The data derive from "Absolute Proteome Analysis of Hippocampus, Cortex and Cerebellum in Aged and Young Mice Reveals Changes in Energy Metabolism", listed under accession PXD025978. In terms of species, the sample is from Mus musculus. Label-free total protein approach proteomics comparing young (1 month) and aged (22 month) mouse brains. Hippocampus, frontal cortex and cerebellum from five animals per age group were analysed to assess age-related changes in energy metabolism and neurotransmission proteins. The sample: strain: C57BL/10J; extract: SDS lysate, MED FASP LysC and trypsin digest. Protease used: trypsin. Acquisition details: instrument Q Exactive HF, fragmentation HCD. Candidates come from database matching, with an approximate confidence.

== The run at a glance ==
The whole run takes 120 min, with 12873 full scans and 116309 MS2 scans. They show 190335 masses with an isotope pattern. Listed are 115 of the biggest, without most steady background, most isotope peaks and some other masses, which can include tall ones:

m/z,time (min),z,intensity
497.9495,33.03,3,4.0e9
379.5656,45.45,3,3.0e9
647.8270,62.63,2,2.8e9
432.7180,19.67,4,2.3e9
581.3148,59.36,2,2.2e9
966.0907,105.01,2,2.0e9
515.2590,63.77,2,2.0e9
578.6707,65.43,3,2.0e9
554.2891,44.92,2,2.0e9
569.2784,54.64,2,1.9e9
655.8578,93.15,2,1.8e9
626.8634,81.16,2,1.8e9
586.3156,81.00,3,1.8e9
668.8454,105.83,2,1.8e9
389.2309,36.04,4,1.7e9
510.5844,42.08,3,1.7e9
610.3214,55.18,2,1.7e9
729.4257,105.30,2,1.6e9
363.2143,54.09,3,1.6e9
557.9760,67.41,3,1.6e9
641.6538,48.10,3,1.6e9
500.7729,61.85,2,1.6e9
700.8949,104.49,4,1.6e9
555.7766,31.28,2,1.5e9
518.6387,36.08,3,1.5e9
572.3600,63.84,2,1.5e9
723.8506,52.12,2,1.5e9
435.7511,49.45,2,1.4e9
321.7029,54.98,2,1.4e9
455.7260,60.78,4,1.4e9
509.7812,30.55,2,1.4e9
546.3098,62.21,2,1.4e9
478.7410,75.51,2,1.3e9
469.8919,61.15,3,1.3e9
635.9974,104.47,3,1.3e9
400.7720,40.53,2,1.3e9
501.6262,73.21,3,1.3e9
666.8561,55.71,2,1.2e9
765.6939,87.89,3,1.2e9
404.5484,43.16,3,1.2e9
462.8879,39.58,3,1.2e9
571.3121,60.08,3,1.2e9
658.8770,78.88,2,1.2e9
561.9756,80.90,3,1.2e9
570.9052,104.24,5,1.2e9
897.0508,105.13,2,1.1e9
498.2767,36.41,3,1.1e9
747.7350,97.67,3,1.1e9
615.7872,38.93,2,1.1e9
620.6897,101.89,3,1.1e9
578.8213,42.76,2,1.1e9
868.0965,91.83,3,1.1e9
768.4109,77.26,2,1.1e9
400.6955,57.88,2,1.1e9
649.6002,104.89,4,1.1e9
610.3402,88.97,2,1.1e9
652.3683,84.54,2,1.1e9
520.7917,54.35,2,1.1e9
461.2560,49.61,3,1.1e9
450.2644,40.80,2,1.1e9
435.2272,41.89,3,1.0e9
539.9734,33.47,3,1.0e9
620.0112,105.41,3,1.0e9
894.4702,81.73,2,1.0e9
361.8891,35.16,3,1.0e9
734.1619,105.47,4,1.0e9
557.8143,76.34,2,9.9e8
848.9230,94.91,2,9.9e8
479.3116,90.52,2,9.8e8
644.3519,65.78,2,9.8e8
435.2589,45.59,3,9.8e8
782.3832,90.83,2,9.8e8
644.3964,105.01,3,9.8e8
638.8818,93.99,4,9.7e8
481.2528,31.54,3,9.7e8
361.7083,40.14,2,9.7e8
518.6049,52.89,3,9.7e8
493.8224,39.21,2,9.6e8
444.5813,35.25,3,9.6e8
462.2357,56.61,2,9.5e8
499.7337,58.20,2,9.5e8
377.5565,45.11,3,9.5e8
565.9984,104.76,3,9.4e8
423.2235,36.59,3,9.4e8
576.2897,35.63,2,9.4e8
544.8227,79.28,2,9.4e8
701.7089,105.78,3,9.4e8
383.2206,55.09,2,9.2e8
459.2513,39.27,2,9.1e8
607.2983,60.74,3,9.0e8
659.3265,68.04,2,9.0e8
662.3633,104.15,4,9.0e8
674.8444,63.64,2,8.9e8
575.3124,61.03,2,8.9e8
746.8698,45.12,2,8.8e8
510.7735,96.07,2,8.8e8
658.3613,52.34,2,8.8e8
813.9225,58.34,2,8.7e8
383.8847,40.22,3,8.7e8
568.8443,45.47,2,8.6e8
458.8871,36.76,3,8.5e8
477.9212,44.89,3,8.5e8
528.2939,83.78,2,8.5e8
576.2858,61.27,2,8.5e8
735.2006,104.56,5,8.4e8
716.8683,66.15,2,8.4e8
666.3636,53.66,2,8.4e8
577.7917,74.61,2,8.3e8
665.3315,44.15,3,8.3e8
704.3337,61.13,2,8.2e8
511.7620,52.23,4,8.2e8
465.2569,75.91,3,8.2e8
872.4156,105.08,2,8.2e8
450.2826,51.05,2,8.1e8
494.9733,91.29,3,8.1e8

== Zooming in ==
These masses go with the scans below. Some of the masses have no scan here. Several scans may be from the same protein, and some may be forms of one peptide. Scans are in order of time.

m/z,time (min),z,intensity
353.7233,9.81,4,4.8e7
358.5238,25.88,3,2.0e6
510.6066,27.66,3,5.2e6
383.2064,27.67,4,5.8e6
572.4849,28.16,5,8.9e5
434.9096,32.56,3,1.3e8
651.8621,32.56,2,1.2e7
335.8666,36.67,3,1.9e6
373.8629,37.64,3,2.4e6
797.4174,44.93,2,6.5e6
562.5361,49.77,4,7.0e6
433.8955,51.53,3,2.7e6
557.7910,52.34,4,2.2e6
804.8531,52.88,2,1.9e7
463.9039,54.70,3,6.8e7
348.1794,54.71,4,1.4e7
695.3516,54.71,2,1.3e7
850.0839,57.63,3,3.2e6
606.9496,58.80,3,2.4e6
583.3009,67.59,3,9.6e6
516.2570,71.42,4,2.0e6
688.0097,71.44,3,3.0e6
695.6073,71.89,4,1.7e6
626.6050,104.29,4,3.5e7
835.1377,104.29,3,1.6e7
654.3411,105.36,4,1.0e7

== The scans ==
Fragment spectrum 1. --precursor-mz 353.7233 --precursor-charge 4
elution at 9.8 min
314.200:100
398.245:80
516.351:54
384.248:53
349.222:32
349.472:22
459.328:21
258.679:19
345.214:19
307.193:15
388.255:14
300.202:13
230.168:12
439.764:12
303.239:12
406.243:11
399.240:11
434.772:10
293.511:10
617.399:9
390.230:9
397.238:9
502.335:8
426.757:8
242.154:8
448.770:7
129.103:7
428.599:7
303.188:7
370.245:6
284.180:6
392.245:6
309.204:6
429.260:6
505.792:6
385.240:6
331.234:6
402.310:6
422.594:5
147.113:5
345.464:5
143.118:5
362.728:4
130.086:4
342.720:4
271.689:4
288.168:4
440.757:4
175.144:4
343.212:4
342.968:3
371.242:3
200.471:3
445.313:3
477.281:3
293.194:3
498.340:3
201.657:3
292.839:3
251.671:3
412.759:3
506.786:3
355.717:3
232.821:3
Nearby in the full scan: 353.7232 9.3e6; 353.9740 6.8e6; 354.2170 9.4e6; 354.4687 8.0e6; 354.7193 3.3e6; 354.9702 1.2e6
Labelled peaks: nothing assigned
Rank 1: no peptide assigned

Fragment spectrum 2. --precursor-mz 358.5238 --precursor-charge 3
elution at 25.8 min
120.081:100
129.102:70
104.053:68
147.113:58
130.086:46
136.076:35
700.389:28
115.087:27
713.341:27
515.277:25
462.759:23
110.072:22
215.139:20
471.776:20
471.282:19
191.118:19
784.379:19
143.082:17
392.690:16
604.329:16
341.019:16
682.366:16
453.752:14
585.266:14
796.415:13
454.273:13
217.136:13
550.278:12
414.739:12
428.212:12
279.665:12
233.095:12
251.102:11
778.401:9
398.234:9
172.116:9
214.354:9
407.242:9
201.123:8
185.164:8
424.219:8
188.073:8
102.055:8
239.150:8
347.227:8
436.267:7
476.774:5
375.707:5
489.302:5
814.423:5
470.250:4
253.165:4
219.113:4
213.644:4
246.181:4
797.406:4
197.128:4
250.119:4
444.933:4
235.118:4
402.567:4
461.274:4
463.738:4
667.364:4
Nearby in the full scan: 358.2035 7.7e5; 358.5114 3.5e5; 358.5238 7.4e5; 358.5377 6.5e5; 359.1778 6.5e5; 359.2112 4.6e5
Labelled peaks:
y1: 147.113
y3++: 191.118
y5: 700.389
y6++: 407.242
y1-H2O: 129.102
y1-NH3: 130.086
y7-H2O++: 462.759
a2: 233.095
immonium E: 102.055
immonium M: 104.053
immonium H: 110.072
immonium Y: 136.076
Rank 1: MEIYRPHK
Certainty: possible, 45%
From: Histone deacetylase 2 (Hdac2, P70288) (or a close relative), if the peptide is right

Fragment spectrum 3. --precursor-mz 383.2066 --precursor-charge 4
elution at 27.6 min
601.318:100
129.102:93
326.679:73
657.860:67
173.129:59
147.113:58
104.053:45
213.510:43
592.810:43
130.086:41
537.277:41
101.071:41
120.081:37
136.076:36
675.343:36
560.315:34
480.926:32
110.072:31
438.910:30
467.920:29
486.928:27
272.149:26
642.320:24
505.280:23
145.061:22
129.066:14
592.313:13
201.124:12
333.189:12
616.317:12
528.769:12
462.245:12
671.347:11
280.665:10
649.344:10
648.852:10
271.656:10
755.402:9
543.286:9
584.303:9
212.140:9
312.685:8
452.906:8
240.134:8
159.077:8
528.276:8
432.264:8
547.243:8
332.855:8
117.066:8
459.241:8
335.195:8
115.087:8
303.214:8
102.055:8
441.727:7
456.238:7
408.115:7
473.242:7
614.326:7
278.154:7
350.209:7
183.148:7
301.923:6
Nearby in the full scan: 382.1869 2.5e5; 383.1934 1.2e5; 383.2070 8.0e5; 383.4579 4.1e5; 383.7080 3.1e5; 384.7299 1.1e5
Labelled peaks:
y1: 147.113
y2: 303.214
y4: 560.315
y4++: 280.665
y5: 675.343
y7++: 459.241
y9++: 601.318
y10++: 657.860
y10+++: 438.910
y11+++: 467.920
y12+++: 486.928
b2: 129.066
y1-H2O: 129.102
y1-NH3: 130.086
y4-NH3: 543.286
y4-H2O++: 271.656
y4-NH3++: 272.149
y9-H2O++: 592.313
y9-NH3++: 592.810
y10-H2O++: 648.852
y10-NH3++: 649.344
a2: 101.071
internal GS-CO: 117.066
internal GS: 145.061
internal SL-CO: 173.129
internal SL: 201.124
immonium E: 102.055
Rank 1: AGSLQRELDQERK
Certainty: confident, 99%
From: Tropomyosin 1, alpha (Tpm1, E9Q455)

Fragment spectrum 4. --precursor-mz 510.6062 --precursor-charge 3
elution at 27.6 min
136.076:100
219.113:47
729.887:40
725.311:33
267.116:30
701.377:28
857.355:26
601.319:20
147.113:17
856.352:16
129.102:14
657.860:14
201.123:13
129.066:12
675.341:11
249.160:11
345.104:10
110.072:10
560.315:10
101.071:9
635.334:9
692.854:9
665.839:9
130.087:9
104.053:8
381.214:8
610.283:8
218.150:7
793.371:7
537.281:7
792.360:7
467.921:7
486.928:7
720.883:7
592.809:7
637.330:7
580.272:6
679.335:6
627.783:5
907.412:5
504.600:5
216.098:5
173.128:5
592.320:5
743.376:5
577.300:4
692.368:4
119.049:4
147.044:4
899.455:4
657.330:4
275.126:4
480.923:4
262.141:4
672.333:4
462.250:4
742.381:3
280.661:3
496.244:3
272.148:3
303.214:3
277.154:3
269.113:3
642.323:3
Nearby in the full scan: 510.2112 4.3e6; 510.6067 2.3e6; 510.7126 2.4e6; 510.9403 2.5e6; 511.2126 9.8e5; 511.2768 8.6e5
The same neutral mass as scan 3, in a different charge state and at about the same time. Recurring here: scan 3's y2, y4, y4++, y5, y9++, y10++, y11+++ and y12+++.
Labelled peaks:
y1: 147.113
y2: 303.214
y4: 560.315
y4++: 280.661
y5: 675.341
y9++: 601.319
y10++: 657.860
y11++: 701.377
y11+++: 467.921
y12++: 729.887
y12+++: 486.928
b2: 129.066
b3: 216.098
b7: 742.381
y1-H2O: 129.102
y1-NH3: 130.087
y4-NH3++: 272.148
y5-H2O: 657.330
y7-H2O: 899.455
y9-NH3++: 592.809
y11-H2O++: 692.368
y12-H2O++: 720.883
a2: 101.071
precursor-H2O+++: 504.600
Rank 1: AGSLQRELDQERK
Certainty: confident, 99%
From: Tropomyosin 1, alpha (Tpm1, E9Q455)
Another precursor seems to contribute: YMDNDYAK (2+, m/z 510.21): y2 218.150, y3 381.214, y4 496.244, y5 610.283, y6 725.311, y7 856.352

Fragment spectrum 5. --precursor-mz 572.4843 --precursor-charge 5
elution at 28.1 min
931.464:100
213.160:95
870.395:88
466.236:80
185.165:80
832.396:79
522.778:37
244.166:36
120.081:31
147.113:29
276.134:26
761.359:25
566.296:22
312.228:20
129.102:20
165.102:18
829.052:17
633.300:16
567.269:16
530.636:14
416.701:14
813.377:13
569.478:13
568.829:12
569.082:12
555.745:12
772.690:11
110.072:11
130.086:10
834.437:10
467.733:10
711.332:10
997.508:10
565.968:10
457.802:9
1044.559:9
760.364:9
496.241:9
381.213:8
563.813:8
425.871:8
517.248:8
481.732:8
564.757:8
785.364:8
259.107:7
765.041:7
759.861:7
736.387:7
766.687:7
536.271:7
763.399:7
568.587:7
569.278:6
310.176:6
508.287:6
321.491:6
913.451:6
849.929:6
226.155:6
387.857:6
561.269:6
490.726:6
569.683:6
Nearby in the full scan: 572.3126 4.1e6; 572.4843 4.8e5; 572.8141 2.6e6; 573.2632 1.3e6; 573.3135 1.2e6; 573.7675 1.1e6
Labelled peaks:
y1: 147.113
y2: 244.166
y10++: 563.813
y16++: 913.451
b9++: 481.732
b9+++: 321.491
b10++: 517.248
b11+++: 387.857
b12+++: 425.871
b19+++: 711.332
b21+++: 772.690
y1-H2O: 129.102
y1-NH3: 130.086
y2-H2O: 226.155
precursor-NH3^5: 569.082
immonium H: 110.072
precursor-NH3^5 isotope: 569.278
precursor-NH3^5 2nd isotope: 569.478
precursor-NH3^5 3rd isotope: 569.683
Rank 1: RSVSHGSNHAQNAEEQRNEPSVSIPK
Certainty: probable, 90%
From: Protein PRRC2C (Prrc2c, Q3TLH4)
Another precursor seems to contribute: VLVAQHDAYK (2+, m/z 572.31): b2 213.160, y2 310.176, b3 312.228, y3 381.213, y4 496.241, y5 633.300, y6 761.359, y7 832.396, y8 931.464, b9 997.508

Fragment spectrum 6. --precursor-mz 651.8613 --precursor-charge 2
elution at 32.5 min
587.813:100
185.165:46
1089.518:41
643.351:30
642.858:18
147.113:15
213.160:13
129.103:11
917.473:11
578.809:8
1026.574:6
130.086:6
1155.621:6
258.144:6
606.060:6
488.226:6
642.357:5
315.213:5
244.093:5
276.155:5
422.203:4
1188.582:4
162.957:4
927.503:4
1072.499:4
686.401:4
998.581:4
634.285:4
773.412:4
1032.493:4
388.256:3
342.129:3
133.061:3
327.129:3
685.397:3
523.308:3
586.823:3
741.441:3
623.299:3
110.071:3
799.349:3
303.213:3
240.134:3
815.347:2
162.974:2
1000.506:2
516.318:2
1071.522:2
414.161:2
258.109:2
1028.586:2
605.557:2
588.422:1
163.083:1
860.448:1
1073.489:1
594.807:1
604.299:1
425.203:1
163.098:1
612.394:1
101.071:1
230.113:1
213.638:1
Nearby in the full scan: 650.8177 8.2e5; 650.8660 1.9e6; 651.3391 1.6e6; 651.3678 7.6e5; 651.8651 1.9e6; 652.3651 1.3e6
Labelled peaks:
y1: 147.113
y2: 303.213
y9++: 523.308
b3: 258.109
b10: 1000.506
b11++: 578.809
y1-H2O: 129.103
y1-NH3: 130.086
y5-NH3: 612.394
y6-NH3: 741.441
y9-NH3: 1028.586
y11-NH3++: 586.823
b4-H2O: 327.129
b5-H2O: 414.161
a3: 230.113
precursor-H2O++: 642.858
precursor-NH3++: 643.351
Rank 1: (ac)-AGSSSLEAVRRK
Certainty: probable, 90%
From: Tropomyosin 1, alpha (Tpm1, E9Q455)

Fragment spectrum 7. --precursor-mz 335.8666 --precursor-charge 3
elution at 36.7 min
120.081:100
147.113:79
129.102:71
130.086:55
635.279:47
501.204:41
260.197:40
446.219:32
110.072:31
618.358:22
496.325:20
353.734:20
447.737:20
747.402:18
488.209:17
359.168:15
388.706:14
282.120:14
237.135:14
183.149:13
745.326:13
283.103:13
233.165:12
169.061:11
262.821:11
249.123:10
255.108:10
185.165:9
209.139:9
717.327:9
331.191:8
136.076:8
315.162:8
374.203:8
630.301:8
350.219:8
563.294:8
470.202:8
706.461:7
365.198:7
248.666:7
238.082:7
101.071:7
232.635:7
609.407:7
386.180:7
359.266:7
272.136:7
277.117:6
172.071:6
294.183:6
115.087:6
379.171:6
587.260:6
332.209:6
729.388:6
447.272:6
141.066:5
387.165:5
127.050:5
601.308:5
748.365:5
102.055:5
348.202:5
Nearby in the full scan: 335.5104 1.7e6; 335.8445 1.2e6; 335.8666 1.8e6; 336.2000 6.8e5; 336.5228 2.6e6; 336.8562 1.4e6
Labelled peaks:
y1: 147.113
y2: 260.197
y3: 359.266
y4: 496.325
y4++: 248.666
y5: 609.407
y6: 706.461
y6++: 353.734
y1-H2O: 129.102
y1-NH3: 130.086
b2-NH3: 169.061
b3-H2O: 282.120
b3-NH3: 283.103
b4-H2O: 379.171
b6-NH3: 630.301
b6-H2O++: 315.162
a1: 101.071
a3: 272.136
internal PIH: 348.202
internal IHV: 350.219
internal PIHV: 447.272
immonium H: 110.072
Rank 1: QGNPIHVLK
Certainty: confident, 99%
From: Angio-associated migratory cell protein (Aamp, J3QN89)

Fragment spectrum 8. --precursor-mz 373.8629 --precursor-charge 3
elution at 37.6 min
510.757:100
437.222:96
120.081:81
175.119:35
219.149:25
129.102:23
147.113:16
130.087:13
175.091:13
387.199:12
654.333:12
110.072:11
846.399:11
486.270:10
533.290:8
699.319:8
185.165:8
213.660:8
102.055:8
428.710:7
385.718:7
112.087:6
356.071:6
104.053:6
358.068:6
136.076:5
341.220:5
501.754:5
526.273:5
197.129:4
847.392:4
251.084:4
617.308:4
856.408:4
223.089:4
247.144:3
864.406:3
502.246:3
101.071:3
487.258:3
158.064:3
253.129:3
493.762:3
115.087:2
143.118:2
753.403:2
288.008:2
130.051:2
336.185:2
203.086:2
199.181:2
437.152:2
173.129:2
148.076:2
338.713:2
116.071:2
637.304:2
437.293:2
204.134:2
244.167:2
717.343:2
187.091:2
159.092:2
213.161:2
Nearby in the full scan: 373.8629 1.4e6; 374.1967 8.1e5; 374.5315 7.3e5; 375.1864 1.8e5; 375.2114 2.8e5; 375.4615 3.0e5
Labelled peaks:
y1: 175.119
y3: 387.199
y5++: 336.185
y6++: 385.718
y7++: 437.222
y8++: 510.757
b2: 247.144
y4-NH3: 526.273
y5-NH3: 654.333
y6-NH3: 753.403
y7-NH3: 856.408
y7-NH3++: 428.710
y8-H2O++: 501.754
y8-NH3++: 502.246
a2: 219.149
internal CV-CO: 175.091
internal CV: 203.086
internal FC-CO: 223.089
internal FC: 251.084
immonium Q: 101.071
immonium R-NH3: 112.087
immonium F: 120.081
Rank 1: VFCVQRPDR
Certainty: confident, 99%
From: Angio-associated migratory cell protein (Aamp, J3QN89)

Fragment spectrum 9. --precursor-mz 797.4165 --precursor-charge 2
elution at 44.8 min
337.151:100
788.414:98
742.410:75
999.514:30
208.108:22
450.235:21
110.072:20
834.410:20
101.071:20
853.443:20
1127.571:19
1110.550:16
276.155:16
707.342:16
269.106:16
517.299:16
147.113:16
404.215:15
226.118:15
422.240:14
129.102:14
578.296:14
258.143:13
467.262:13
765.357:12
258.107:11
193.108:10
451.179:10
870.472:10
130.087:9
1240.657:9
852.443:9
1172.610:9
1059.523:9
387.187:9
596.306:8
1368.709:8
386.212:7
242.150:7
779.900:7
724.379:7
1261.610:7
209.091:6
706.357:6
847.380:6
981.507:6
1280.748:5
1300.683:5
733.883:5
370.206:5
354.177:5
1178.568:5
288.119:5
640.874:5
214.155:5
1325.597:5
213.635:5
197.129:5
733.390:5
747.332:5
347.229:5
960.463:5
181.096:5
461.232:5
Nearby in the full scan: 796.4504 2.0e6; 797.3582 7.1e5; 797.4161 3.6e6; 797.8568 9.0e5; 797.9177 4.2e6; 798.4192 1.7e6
Labelled peaks: nothing assigned
Rank 1: none found
Part of the spectrum fits: HMM(ox)AFIEQEANEK (2+, m/z 797.36): y1 147.113, b2 269.106, y2 276.155, y4 461.232, b6 747.332, y7 847.380, y8 960.463, y10 1178.568, y11 1325.597

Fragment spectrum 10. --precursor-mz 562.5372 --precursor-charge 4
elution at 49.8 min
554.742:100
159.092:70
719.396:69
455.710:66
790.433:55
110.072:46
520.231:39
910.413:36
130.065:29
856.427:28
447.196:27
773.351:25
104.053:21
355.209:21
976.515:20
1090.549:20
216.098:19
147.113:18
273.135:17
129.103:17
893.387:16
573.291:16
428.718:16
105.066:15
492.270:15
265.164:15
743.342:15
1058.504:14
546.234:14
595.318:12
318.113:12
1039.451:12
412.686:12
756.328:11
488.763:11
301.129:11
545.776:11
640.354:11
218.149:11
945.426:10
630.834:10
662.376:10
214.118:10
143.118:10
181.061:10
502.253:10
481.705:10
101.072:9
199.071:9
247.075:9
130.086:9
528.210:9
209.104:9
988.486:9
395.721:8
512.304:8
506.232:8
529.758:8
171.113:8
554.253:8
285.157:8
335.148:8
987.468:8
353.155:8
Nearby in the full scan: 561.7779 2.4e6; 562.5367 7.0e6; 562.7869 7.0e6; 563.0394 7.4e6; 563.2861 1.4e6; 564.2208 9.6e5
Labelled peaks:
y1: 147.113
y2: 218.149
y3: 355.209
y4: 492.270
y6: 662.376
y7: 719.396
y8: 790.433
y8++: 395.721
y9: 976.515
y9++: 488.763
y10: 1090.549
y10++: 545.776
y11++: 595.318
y12++: 630.834
b5: 640.354
b7: 856.427
b7++: 428.718
b8: 987.468
b9: 1058.504
b9++: 529.758
y1-H2O: 129.103
y1-NH3: 130.086
internal AV-CO: 143.118
internal AV: 171.113
internal HA: 209.104
internal VN: 214.118
internal DM: 247.075
internal NW-CO: 273.135
internal AVN: 285.157
internal NW: 301.129
internal DMA: 318.113
immonium Q: 101.072
immonium M: 104.053
immonium H: 110.072
immonium W: 159.092
Rank 1: LNRQQTDMAVNWAGGLHHAK
Certainty: confident, 99%
From: Histone deacetylase 2 (Hdac2, P70288)

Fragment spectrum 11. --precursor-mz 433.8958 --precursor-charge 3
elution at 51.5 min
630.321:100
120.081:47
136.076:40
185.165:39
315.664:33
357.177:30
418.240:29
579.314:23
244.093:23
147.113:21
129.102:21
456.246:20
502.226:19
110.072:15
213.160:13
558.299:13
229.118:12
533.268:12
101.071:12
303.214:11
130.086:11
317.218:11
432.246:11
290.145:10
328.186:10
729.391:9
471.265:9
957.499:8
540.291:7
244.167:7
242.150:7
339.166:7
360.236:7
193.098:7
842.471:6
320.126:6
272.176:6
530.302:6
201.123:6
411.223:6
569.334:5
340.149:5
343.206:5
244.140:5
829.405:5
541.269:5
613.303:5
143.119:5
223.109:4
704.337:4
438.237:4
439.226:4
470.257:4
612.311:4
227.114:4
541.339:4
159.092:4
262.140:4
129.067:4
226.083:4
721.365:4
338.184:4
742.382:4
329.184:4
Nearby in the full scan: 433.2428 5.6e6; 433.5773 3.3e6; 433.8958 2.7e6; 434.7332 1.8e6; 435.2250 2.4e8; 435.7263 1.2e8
Labelled peaks:
y1: 147.113
y3: 317.218
y4: 432.246
y5: 579.314
y6: 742.382
y7: 829.405
b2: 244.140
b3: 343.206
b4: 471.265
b5: 558.299
b6: 721.365
y1-H2O: 129.102
y1-NH3: 130.086
b2-NH3: 227.114
b5-H2O: 540.291
b5-NH3: 541.269
b6-NH3: 704.337
a5: 530.302
internal FDG: 320.126
immonium Q: 101.071
immonium F: 120.081
immonium Y: 136.076
Rank 1: SRVQSYFDGIK
Certainty: confident, 99%
From: Presenilin-associated rhomboid-like protein, mitochondrial (Parl, Q5XJY4)
Another precursor seems to contribute: VLQDLVPDDRK (3+, m/z 433.24): b2 213.160, y2 303.214, y3 418.240, b4 456.246, y4 533.268, y5 630.321, y6 729.391, y7 842.471, y8 957.499

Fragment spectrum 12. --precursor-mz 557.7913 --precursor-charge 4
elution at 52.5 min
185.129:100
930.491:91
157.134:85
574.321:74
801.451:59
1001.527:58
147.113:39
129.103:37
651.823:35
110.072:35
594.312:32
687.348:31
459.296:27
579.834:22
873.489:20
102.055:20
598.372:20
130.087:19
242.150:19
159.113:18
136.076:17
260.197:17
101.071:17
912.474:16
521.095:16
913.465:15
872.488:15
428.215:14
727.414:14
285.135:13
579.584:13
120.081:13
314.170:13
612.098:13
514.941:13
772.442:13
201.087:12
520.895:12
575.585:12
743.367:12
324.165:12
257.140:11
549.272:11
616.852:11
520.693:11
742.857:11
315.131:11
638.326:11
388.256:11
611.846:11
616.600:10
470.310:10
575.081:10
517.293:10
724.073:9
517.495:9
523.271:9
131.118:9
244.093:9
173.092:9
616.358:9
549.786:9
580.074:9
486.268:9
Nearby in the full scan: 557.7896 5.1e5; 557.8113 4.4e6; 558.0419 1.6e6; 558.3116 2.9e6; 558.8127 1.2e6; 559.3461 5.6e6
Labelled peaks:
y9++: 523.271
y11++: 594.312
y12++: 651.823
y13++: 687.348
b4: 470.310
b5: 598.372
b6: 727.414
y4-NH3: 486.268
y10-H2O++: 549.786
y14-NH3++: 742.857
immonium Q: 101.071
immonium E: 102.055
Rank 1: IRSLQEQADAAEERAGSLQR
Certainty: probable, 90%
From: Tropomyosin 1, alpha (Tpm1, E9Q455)

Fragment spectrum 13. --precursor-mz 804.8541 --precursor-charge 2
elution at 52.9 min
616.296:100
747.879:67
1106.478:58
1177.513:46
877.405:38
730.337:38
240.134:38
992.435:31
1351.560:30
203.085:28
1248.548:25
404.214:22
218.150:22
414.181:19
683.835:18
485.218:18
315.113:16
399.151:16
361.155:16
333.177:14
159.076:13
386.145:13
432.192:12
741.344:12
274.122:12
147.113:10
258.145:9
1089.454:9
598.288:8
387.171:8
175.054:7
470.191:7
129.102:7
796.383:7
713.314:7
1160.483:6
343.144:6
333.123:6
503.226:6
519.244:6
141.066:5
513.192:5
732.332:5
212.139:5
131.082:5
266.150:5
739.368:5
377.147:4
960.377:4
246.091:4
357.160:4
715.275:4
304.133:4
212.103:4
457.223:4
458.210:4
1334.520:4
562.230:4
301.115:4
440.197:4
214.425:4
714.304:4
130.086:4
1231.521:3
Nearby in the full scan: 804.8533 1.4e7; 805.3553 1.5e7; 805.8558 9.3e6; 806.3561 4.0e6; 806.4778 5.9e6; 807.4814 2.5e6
Labelled peaks:
y1: 147.113
y2: 218.150
y3: 333.177
y4: 404.214
y5: 519.244
y6: 616.296
y7: 730.337
y8: 877.405
y9: 992.435
y10: 1106.478
y11: 1177.513
y12: 1248.548
y13: 1351.560
b2: 159.076
b3: 258.145
b4: 361.155
b5: 432.192
b6: 503.226
y1-H2O: 129.102
y1-NH3: 130.086
y6-H2O: 598.288
y7-NH3: 713.314
y10-NH3: 1089.454
y11-NH3: 1160.483
y12-NH3: 1231.521
b2-H2O: 141.066
b3-H2O: 240.134
b4-H2O: 343.144
b5-H2O: 414.181
b6-H2O: 485.218
b8-NH3: 715.275
a2: 131.082
internal CA: 175.054
internal VC: 203.085
internal NP: 212.103
internal CAA: 246.091
internal VCA: 274.122
internal AND: 301.115
internal TVC: 304.133
internal NDF: 377.147
internal PDAD: 399.151
internal PDADA: 470.191
Rank 1: GTVCAANDFNPDADAK
Certainty: confident, 99%
From: Annexin A6 (Anxa6, P14824)

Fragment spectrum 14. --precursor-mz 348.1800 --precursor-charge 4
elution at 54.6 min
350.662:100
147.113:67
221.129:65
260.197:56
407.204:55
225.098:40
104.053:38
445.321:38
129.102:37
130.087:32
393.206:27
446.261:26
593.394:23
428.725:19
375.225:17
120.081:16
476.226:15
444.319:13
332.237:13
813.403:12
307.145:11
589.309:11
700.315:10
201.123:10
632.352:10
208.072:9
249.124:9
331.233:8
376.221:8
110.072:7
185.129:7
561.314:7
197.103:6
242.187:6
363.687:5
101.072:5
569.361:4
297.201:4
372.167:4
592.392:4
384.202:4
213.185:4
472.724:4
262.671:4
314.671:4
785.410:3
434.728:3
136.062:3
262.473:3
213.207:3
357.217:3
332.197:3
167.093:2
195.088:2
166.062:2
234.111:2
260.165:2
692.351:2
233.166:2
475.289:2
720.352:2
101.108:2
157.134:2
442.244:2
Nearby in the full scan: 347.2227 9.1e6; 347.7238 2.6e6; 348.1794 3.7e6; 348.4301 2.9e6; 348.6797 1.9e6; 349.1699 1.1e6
Labelled peaks:
y1: 147.113
y2: 260.197
y3: 375.225
y4: 446.261
b2: 225.098
b3: 372.167
b6: 700.315
b6++: 350.662
b6+++: 234.111
b7: 813.403
b7++: 407.204
b8++: 472.724
y1-H2O: 129.102
y1-NH3: 130.087
y2-H2O: 242.187
y3-H2O: 357.217
a2: 197.103
a7: 785.410
internal GRDL: 442.244
internal FGRD: 476.226
immonium K: 101.108
immonium M: 104.053
immonium H: 110.072
immonium F: 120.081
Rank 1: SHFGRDLMADLK
Certainty: confident, 99%
From: Annexin A6 (Anxa6, P14824)

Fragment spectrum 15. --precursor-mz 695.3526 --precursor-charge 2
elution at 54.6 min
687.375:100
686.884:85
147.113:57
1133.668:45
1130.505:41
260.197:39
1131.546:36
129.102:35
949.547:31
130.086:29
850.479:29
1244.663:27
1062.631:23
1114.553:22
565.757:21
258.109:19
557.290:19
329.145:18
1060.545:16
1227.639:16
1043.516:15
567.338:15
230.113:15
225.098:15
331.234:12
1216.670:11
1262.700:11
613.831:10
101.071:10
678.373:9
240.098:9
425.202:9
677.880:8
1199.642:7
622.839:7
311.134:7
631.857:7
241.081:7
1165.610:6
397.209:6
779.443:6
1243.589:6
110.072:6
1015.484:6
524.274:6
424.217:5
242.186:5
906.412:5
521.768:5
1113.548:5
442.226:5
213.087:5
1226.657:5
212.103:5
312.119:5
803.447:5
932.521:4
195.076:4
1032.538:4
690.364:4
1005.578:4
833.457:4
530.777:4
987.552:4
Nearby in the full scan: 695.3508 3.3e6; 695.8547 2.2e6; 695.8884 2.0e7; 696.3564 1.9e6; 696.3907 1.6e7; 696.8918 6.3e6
Same neutral mass as scan 14, at another charge and at about the same time. The peaks in common include scan 14's b2, y1 and y2.
Labelled peaks:
y1: 147.113
y2: 260.197
y10: 1165.610
b2: 225.098
b9: 1015.484
b10: 1130.505
b10++: 565.757
b11: 1243.589
y1-H2O: 129.102
y1-NH3: 130.086
y2-H2O: 242.186
immonium H: 110.072
Rank 1: SHFGRDLMADLK
Certainty: probable, 85%
From: Annexin A6 (Anxa6, P14824)
Another precursor seems to contribute: QEALVARYEALK (2+, m/z 695.89): b2 258.109, b3 329.145, y3 331.234, y6 779.443, y7 850.479, y8 949.547, b9 1060.545, y9 1062.631, y10 1133.668, b11 1244.663

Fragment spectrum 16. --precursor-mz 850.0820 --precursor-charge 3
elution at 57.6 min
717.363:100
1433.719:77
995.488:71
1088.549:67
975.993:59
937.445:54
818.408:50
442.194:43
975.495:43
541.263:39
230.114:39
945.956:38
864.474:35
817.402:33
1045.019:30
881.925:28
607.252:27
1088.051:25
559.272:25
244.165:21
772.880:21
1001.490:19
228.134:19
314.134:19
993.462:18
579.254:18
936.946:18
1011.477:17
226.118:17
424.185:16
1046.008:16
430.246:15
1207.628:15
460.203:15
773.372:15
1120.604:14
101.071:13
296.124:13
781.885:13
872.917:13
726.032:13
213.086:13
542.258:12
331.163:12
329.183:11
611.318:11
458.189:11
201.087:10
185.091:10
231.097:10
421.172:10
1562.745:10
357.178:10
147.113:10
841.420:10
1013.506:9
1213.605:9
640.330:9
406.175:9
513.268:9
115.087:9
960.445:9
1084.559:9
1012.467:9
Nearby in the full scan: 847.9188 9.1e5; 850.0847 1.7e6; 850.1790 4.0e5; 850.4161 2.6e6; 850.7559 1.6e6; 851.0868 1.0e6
Labelled peaks:
y1: 147.113
y5: 611.318
y7: 864.474
y10: 1120.604
y11: 1207.628
y13: 1433.719
y13++: 717.363
y14: 1562.745
y14++: 781.885
y15++: 817.402
y16++: 881.925
y17++: 945.956
y18++: 995.488
y19++: 1045.019
b2: 231.097
b4: 460.203
b5: 559.272
y8-NH3: 975.495
y14-H2O++: 772.880
y14-NH3++: 773.372
y16-H2O++: 872.917
y17-H2O++: 936.946
y17-NH3++: 937.445
b2-H2O: 213.086
b3-H2O: 314.134
b4-H2O: 442.194
b5-H2O: 541.263
b6-H2O: 640.330
internal EA: 201.087
internal QP: 226.118
internal QV: 228.134
internal TQ: 230.114
internal TQV: 329.183
internal TTQ: 331.163
internal VQE: 357.178
internal QEAE: 458.189
immonium Q: 101.071
Rank 1: ETTQVVQEAEPESGAQPRPGYFK
Certainty: confident, 99%
From: Protein PRRC2C (Prrc2c, Q3TLH4)

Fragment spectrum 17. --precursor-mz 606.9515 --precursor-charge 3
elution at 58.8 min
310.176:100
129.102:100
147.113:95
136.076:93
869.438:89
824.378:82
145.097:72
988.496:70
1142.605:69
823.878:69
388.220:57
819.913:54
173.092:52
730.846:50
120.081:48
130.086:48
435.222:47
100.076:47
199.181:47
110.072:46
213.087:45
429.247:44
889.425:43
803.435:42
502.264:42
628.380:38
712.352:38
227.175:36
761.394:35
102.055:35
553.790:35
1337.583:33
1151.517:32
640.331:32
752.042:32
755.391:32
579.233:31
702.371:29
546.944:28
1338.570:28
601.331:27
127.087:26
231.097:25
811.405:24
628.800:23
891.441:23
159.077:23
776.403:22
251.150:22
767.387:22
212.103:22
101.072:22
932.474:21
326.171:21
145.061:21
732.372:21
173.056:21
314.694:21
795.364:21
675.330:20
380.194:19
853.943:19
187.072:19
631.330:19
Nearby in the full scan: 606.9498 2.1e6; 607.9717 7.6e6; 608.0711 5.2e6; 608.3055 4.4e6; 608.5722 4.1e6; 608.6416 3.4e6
Labelled peaks:
y1: 147.113
y2: 310.176
y10++: 628.800
y12++: 730.846
y13++: 795.364
y14++: 823.878
b2: 173.092
y1-H2O: 129.102
y1-NH3: 130.086
b3-H2O: 212.103
a2: 145.097
immonium E: 102.055
immonium F: 120.081
immonium Y: 136.076
y14++ isotope: 824.378
Rank 1: ATGEGFVEFRNDADYK
Certainty: probable, 90%
From: RNA-binding protein 12 (Rbm12, Q8R4X3)

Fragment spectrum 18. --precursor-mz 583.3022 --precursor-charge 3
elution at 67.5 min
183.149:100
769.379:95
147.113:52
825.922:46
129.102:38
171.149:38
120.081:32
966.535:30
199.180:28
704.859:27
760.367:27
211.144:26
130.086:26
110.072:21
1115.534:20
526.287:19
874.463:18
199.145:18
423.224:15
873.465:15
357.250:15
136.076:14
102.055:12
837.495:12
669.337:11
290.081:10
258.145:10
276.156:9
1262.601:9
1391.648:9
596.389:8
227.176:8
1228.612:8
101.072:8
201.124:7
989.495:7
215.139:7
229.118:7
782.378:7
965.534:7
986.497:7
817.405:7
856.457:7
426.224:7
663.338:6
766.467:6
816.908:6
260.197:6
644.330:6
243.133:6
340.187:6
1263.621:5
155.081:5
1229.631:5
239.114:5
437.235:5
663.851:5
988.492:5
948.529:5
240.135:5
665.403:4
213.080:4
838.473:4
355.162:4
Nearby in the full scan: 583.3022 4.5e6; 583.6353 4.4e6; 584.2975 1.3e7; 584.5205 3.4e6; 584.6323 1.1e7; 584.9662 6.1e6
Labelled peaks:
y1: 147.113
y2: 276.156
y3: 423.224
y12++: 669.337
y13++: 704.859
y14++: 769.379
y15++: 825.922
b2: 211.144
b3: 340.187
b13++: 663.338
y1-H2O: 129.102
y1-NH3: 130.086
y2-H2O: 258.145
y14-H2O++: 760.367
y15-NH3++: 817.405
a2: 183.149
internal SI: 201.124
internal IE-CO: 215.139
internal IE: 243.133
immonium E: 102.055
immonium F: 120.081
Rank 1: PIEASIRGELSGDFEK
Certainty: probable, 90%
From: Annexin A6 (Anxa6, P14824)

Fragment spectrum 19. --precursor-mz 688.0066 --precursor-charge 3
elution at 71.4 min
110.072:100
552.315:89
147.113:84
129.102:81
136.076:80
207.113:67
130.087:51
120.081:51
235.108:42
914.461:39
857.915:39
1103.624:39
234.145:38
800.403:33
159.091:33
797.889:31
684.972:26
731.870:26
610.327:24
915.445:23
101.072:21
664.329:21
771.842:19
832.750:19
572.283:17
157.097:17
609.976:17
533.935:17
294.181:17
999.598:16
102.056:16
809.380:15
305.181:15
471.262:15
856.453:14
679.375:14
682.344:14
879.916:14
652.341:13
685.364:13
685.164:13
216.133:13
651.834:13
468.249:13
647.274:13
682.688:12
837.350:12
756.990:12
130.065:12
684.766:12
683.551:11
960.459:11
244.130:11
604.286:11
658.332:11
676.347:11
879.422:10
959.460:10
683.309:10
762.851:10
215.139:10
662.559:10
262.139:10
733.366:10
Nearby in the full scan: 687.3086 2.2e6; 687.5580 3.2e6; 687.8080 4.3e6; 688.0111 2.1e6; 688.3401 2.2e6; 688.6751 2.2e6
Labelled peaks:
y1: 147.113
y2: 234.145
y3: 305.181
y4: 468.249
y11++: 658.332
y12++: 731.870
y13++: 800.403
y14++: 857.915
y15++: 914.461
y15+++: 609.976
y16+++: 664.329
b2: 235.108
b11++: 651.834
b12++: 733.366
b13++: 797.889
b14++: 879.422
y1-H2O: 129.102
y1-NH3: 130.087
y2-H2O: 216.133
a2: 207.113
immonium Q: 101.072
immonium E: 102.056
immonium H: 110.072
immonium F: 120.081
immonium Y: 136.076
b11++ isotope: 652.341
b14++ isotope: 879.916
Rank 1: AYLDHFSRALQYEYASK
Certainty: confident, 99%
From: Inactive hydroxysteroid dehydrogenase-like protein 1 (Hsdl1, Q8BTX9)

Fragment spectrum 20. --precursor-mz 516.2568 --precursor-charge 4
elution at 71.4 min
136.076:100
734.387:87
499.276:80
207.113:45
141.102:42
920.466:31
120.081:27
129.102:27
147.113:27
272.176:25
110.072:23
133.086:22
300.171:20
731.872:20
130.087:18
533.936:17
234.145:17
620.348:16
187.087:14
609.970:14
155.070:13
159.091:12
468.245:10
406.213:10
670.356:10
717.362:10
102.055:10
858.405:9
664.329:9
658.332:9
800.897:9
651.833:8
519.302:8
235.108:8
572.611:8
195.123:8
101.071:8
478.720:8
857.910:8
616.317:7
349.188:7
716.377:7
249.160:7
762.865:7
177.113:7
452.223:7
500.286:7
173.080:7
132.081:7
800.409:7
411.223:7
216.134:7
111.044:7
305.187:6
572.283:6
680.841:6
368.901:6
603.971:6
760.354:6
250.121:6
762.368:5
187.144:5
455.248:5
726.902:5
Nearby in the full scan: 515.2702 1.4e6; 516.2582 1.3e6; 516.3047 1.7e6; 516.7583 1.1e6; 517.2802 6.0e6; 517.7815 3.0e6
The same neutral mass as scan 19, at another charge and at about the same time. Shared peaks include that scan's y3, y4, y11++, y12++, y13++, y14++, y15+++ and y16+++.
Labelled peaks:
y1: 147.113
y2: 234.145
y3: 305.187
y4: 468.245
y6: 760.354
y11++: 658.332
y12++: 731.872
y13++: 800.409
y13+++: 533.936
y14++: 857.910
y14+++: 572.283
y15+++: 609.970
y16+++: 664.329
b2: 235.108
b11++: 651.833
y1-H2O: 129.102
y1-NH3: 130.087
y2-H2O: 216.134
a2: 207.113
immonium Q: 101.071
immonium E: 102.055
immonium H: 110.072
immonium F: 120.081
immonium Y: 136.076
y14++ isotope: 858.405
Rank 1: AYLDHFSRALQYEYASK
Certainty: confident, 99%
From: Inactive hydroxysteroid dehydrogenase-like protein 1 (Hsdl1, Q8BTX9)

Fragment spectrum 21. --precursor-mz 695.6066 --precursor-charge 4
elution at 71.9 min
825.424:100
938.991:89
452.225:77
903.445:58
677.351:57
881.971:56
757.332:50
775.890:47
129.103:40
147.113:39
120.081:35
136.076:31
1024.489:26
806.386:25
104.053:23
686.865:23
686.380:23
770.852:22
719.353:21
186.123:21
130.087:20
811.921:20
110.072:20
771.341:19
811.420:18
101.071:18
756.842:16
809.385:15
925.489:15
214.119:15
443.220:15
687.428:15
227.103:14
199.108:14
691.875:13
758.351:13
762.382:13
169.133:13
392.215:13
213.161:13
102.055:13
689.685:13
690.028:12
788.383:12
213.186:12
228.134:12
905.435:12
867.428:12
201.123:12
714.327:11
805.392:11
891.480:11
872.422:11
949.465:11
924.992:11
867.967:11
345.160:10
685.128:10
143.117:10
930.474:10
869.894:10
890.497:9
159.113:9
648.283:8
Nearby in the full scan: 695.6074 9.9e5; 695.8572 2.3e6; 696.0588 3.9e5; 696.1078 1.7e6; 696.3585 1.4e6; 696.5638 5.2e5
Labelled peaks:
y1: 147.113
y4: 392.215
y7: 677.351
y8: 806.386
y9: 903.445
y9++: 452.225
b8: 1024.489
b11++: 719.353
b12++: 775.890
b13++: 825.424
b14++: 881.971
b15++: 938.991
y1-H2O: 129.103
y1-NH3: 130.087
y2-NH3: 201.123
y8-H2O: 788.383
y9-H2O++: 443.220
b15-NH3++: 930.474
internal PE-CO: 199.108
internal LV: 213.161
internal PE: 227.103
internal LN: 228.134
immonium Q: 101.071
immonium E: 102.055
immonium F: 120.081
immonium Y: 136.076
Rank 1: RLQNFSYDQRELVLNPEGEVSSAK
Certainty: probable, 90%
From: RNA-binding protein 12 (Rbm12, Q8R4X3)

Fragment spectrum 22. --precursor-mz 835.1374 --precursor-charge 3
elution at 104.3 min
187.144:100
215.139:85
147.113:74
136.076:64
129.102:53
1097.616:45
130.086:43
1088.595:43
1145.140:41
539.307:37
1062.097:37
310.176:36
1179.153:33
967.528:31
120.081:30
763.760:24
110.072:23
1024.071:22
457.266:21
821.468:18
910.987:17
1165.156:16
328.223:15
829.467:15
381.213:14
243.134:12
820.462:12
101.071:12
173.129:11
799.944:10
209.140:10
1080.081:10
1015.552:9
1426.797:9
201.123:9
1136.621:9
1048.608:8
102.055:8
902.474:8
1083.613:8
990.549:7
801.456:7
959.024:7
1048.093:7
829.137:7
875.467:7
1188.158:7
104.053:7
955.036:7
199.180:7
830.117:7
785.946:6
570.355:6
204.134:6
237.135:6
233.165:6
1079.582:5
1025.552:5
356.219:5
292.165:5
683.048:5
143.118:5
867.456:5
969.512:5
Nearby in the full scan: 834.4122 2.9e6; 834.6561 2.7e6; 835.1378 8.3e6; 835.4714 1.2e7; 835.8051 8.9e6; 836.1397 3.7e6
Labelled peaks:
y1: 147.113
y2: 310.176
y3: 381.213
y9++: 539.307
y15++: 875.467
y16++: 910.987
y17++: 967.528
y18++: 1024.071
y19++: 1088.595
y20++: 1145.140
y20+++: 763.760
y21+++: 801.456
b2: 215.139
b3: 328.223
b4: 457.266
b5: 570.355
b13: 1426.797
b19++: 1062.097
b20++: 1097.616
b21++: 1179.153
y1-H2O: 129.102
y1-NH3: 130.086
y2-H2O: 292.165
y16-NH3++: 902.474
y17-NH3++: 959.024
y18-NH3++: 1015.552
y19-H2O++: 1079.582
y19-NH3++: 1080.081
y20-NH3++: 1136.621
a2: 187.144
precursor-H2O+++: 829.137
precursor-NH3+++: 829.467
internal IE: 243.134
internal LIE: 356.219
immonium E: 102.055
immonium Y: 136.076
Rank 1: TLIEILATRTNAEIRAINEAYK
Certainty: probable, 90%
From: Annexin A6 (Anxa6, P14824)

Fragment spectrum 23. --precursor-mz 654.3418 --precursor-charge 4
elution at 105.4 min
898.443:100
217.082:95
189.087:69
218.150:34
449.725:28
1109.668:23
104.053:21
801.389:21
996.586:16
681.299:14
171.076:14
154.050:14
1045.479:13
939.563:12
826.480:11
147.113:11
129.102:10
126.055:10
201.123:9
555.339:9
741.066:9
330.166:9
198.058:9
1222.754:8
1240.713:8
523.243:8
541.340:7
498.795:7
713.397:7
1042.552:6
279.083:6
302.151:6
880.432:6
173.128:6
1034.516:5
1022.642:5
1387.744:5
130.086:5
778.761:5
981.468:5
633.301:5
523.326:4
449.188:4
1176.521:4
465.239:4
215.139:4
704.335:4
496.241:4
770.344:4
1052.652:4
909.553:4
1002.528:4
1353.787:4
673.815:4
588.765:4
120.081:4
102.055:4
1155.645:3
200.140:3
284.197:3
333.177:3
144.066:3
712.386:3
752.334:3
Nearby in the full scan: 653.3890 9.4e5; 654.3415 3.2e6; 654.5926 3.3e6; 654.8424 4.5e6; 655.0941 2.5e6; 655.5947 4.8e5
Labelled peaks:
y1: 147.113
y2: 218.150
y3: 333.177
y4: 496.241
y5: 633.301
y6: 704.335
y7: 801.389
y8: 898.443
y8++: 449.725
y9: 1045.479
y9++: 523.243
y10: 1176.521
y10++: 588.765
y12++: 673.815
b2: 217.082
b3: 330.166
b9++: 465.239
b10: 1042.552
b11: 1155.645
y1-H2O: 129.102
y1-NH3: 130.086
y2-H2O: 200.140
y2-NH3: 201.123
y8-H2O: 880.432
a2: 189.087
internal MM(ox): 279.083
internal ILG: 284.197
internal GLM: 302.151
internal GLMM(ox): 449.188
internal PPAHYD: 681.299
immonium E: 102.055
immonium M: 104.053
Rank 1: SEISGDLARLILGLMM(ox)PPAHYDAK
Certainty: confident, 99%
From: Annexin A6 (Anxa6, P14824)

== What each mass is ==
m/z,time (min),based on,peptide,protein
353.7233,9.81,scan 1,not assigned,-
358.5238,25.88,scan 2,MEIYRPHK (only a guess),"Hdac2 (or a close relative), if the peptide is right"
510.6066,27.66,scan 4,AGSLQRELDQERK,Tpm1
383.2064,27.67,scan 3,AGSLQRELDQERK,Tpm1
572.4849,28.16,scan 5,RSVSHGSNHAQNAEEQRNEPSVSIPK,Prrc2c
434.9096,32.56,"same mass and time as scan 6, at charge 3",(ac)-AGSSSLEAVRRK,Tpm1
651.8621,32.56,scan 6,(ac)-AGSSSLEAVRRK,Tpm1
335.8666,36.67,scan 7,QGNPIHVLK,Aamp
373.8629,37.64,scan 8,VFCVQRPDR,Aamp
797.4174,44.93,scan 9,not assigned,-
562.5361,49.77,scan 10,LNRQQTDMAVNWAGGLHHAK,Hdac2
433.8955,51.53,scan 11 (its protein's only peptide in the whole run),SRVQSYFDGIK,Parl (rests on one peptide)
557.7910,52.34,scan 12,IRSLQEQADAAEERAGSLQR,Tpm1
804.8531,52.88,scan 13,GTVCAANDFNPDADAK,Anxa6
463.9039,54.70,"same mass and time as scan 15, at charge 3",SHFGRDLMADLK,Anxa6
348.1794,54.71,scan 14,SHFGRDLMADLK,Anxa6
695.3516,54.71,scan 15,SHFGRDLMADLK,Anxa6
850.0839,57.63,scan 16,ETTQVVQEAEPESGAQPRPGYFK,Prrc2c
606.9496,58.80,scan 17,ATGEGFVEFRNDADYK,Rbm12
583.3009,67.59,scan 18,PIEASIRGELSGDFEK,Anxa6
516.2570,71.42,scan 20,AYLDHFSRALQYEYASK,Hsdl1
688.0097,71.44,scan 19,AYLDHFSRALQYEYASK,Hsdl1
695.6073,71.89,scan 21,RLQNFSYDQRELVLNPEGEVSSAK,Rbm12
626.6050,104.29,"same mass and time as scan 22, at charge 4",TLIEILATRTNAEIRAINEAYK,Anxa6
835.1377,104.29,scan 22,TLIEILATRTNAEIRAINEAYK,Anxa6
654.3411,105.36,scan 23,SEISGDLARLILGLMM(ox)PPAHYDAK,Anxa6

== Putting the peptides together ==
- Scans 3, 4, 6 and 12: 3 peptides of Tropomyosin 1, alpha (Tpm1, E9Q455). These scans cover residues 2-40 of its 251 residues.
- Scans 5 and 16: 2 peptides of Protein PRRC2C (Prrc2c, Q3TLH4). These scans cover residues 616-638 and 898-923 of its 2846 residues.
- Scans 7 and 8: 2 peptides of Angio-associated migratory cell protein (Aamp, J3QN89). These scans cover residues 248-256 and 428-436 of its 436 residues.
- Scans 13, 14, 15, 18, 22 and 23: 5 peptides of Annexin A6 (Anxa6, P14824). These scans cover residues 225-240, 355-370, 407-442 and 457-478 of its 673 residues.
- Scans 17 and 21: 2 peptides of RNA-binding protein 12 (Rbm12, Q8R4X3). These scans cover residues 470-485 and 520-543 of its 992 residues.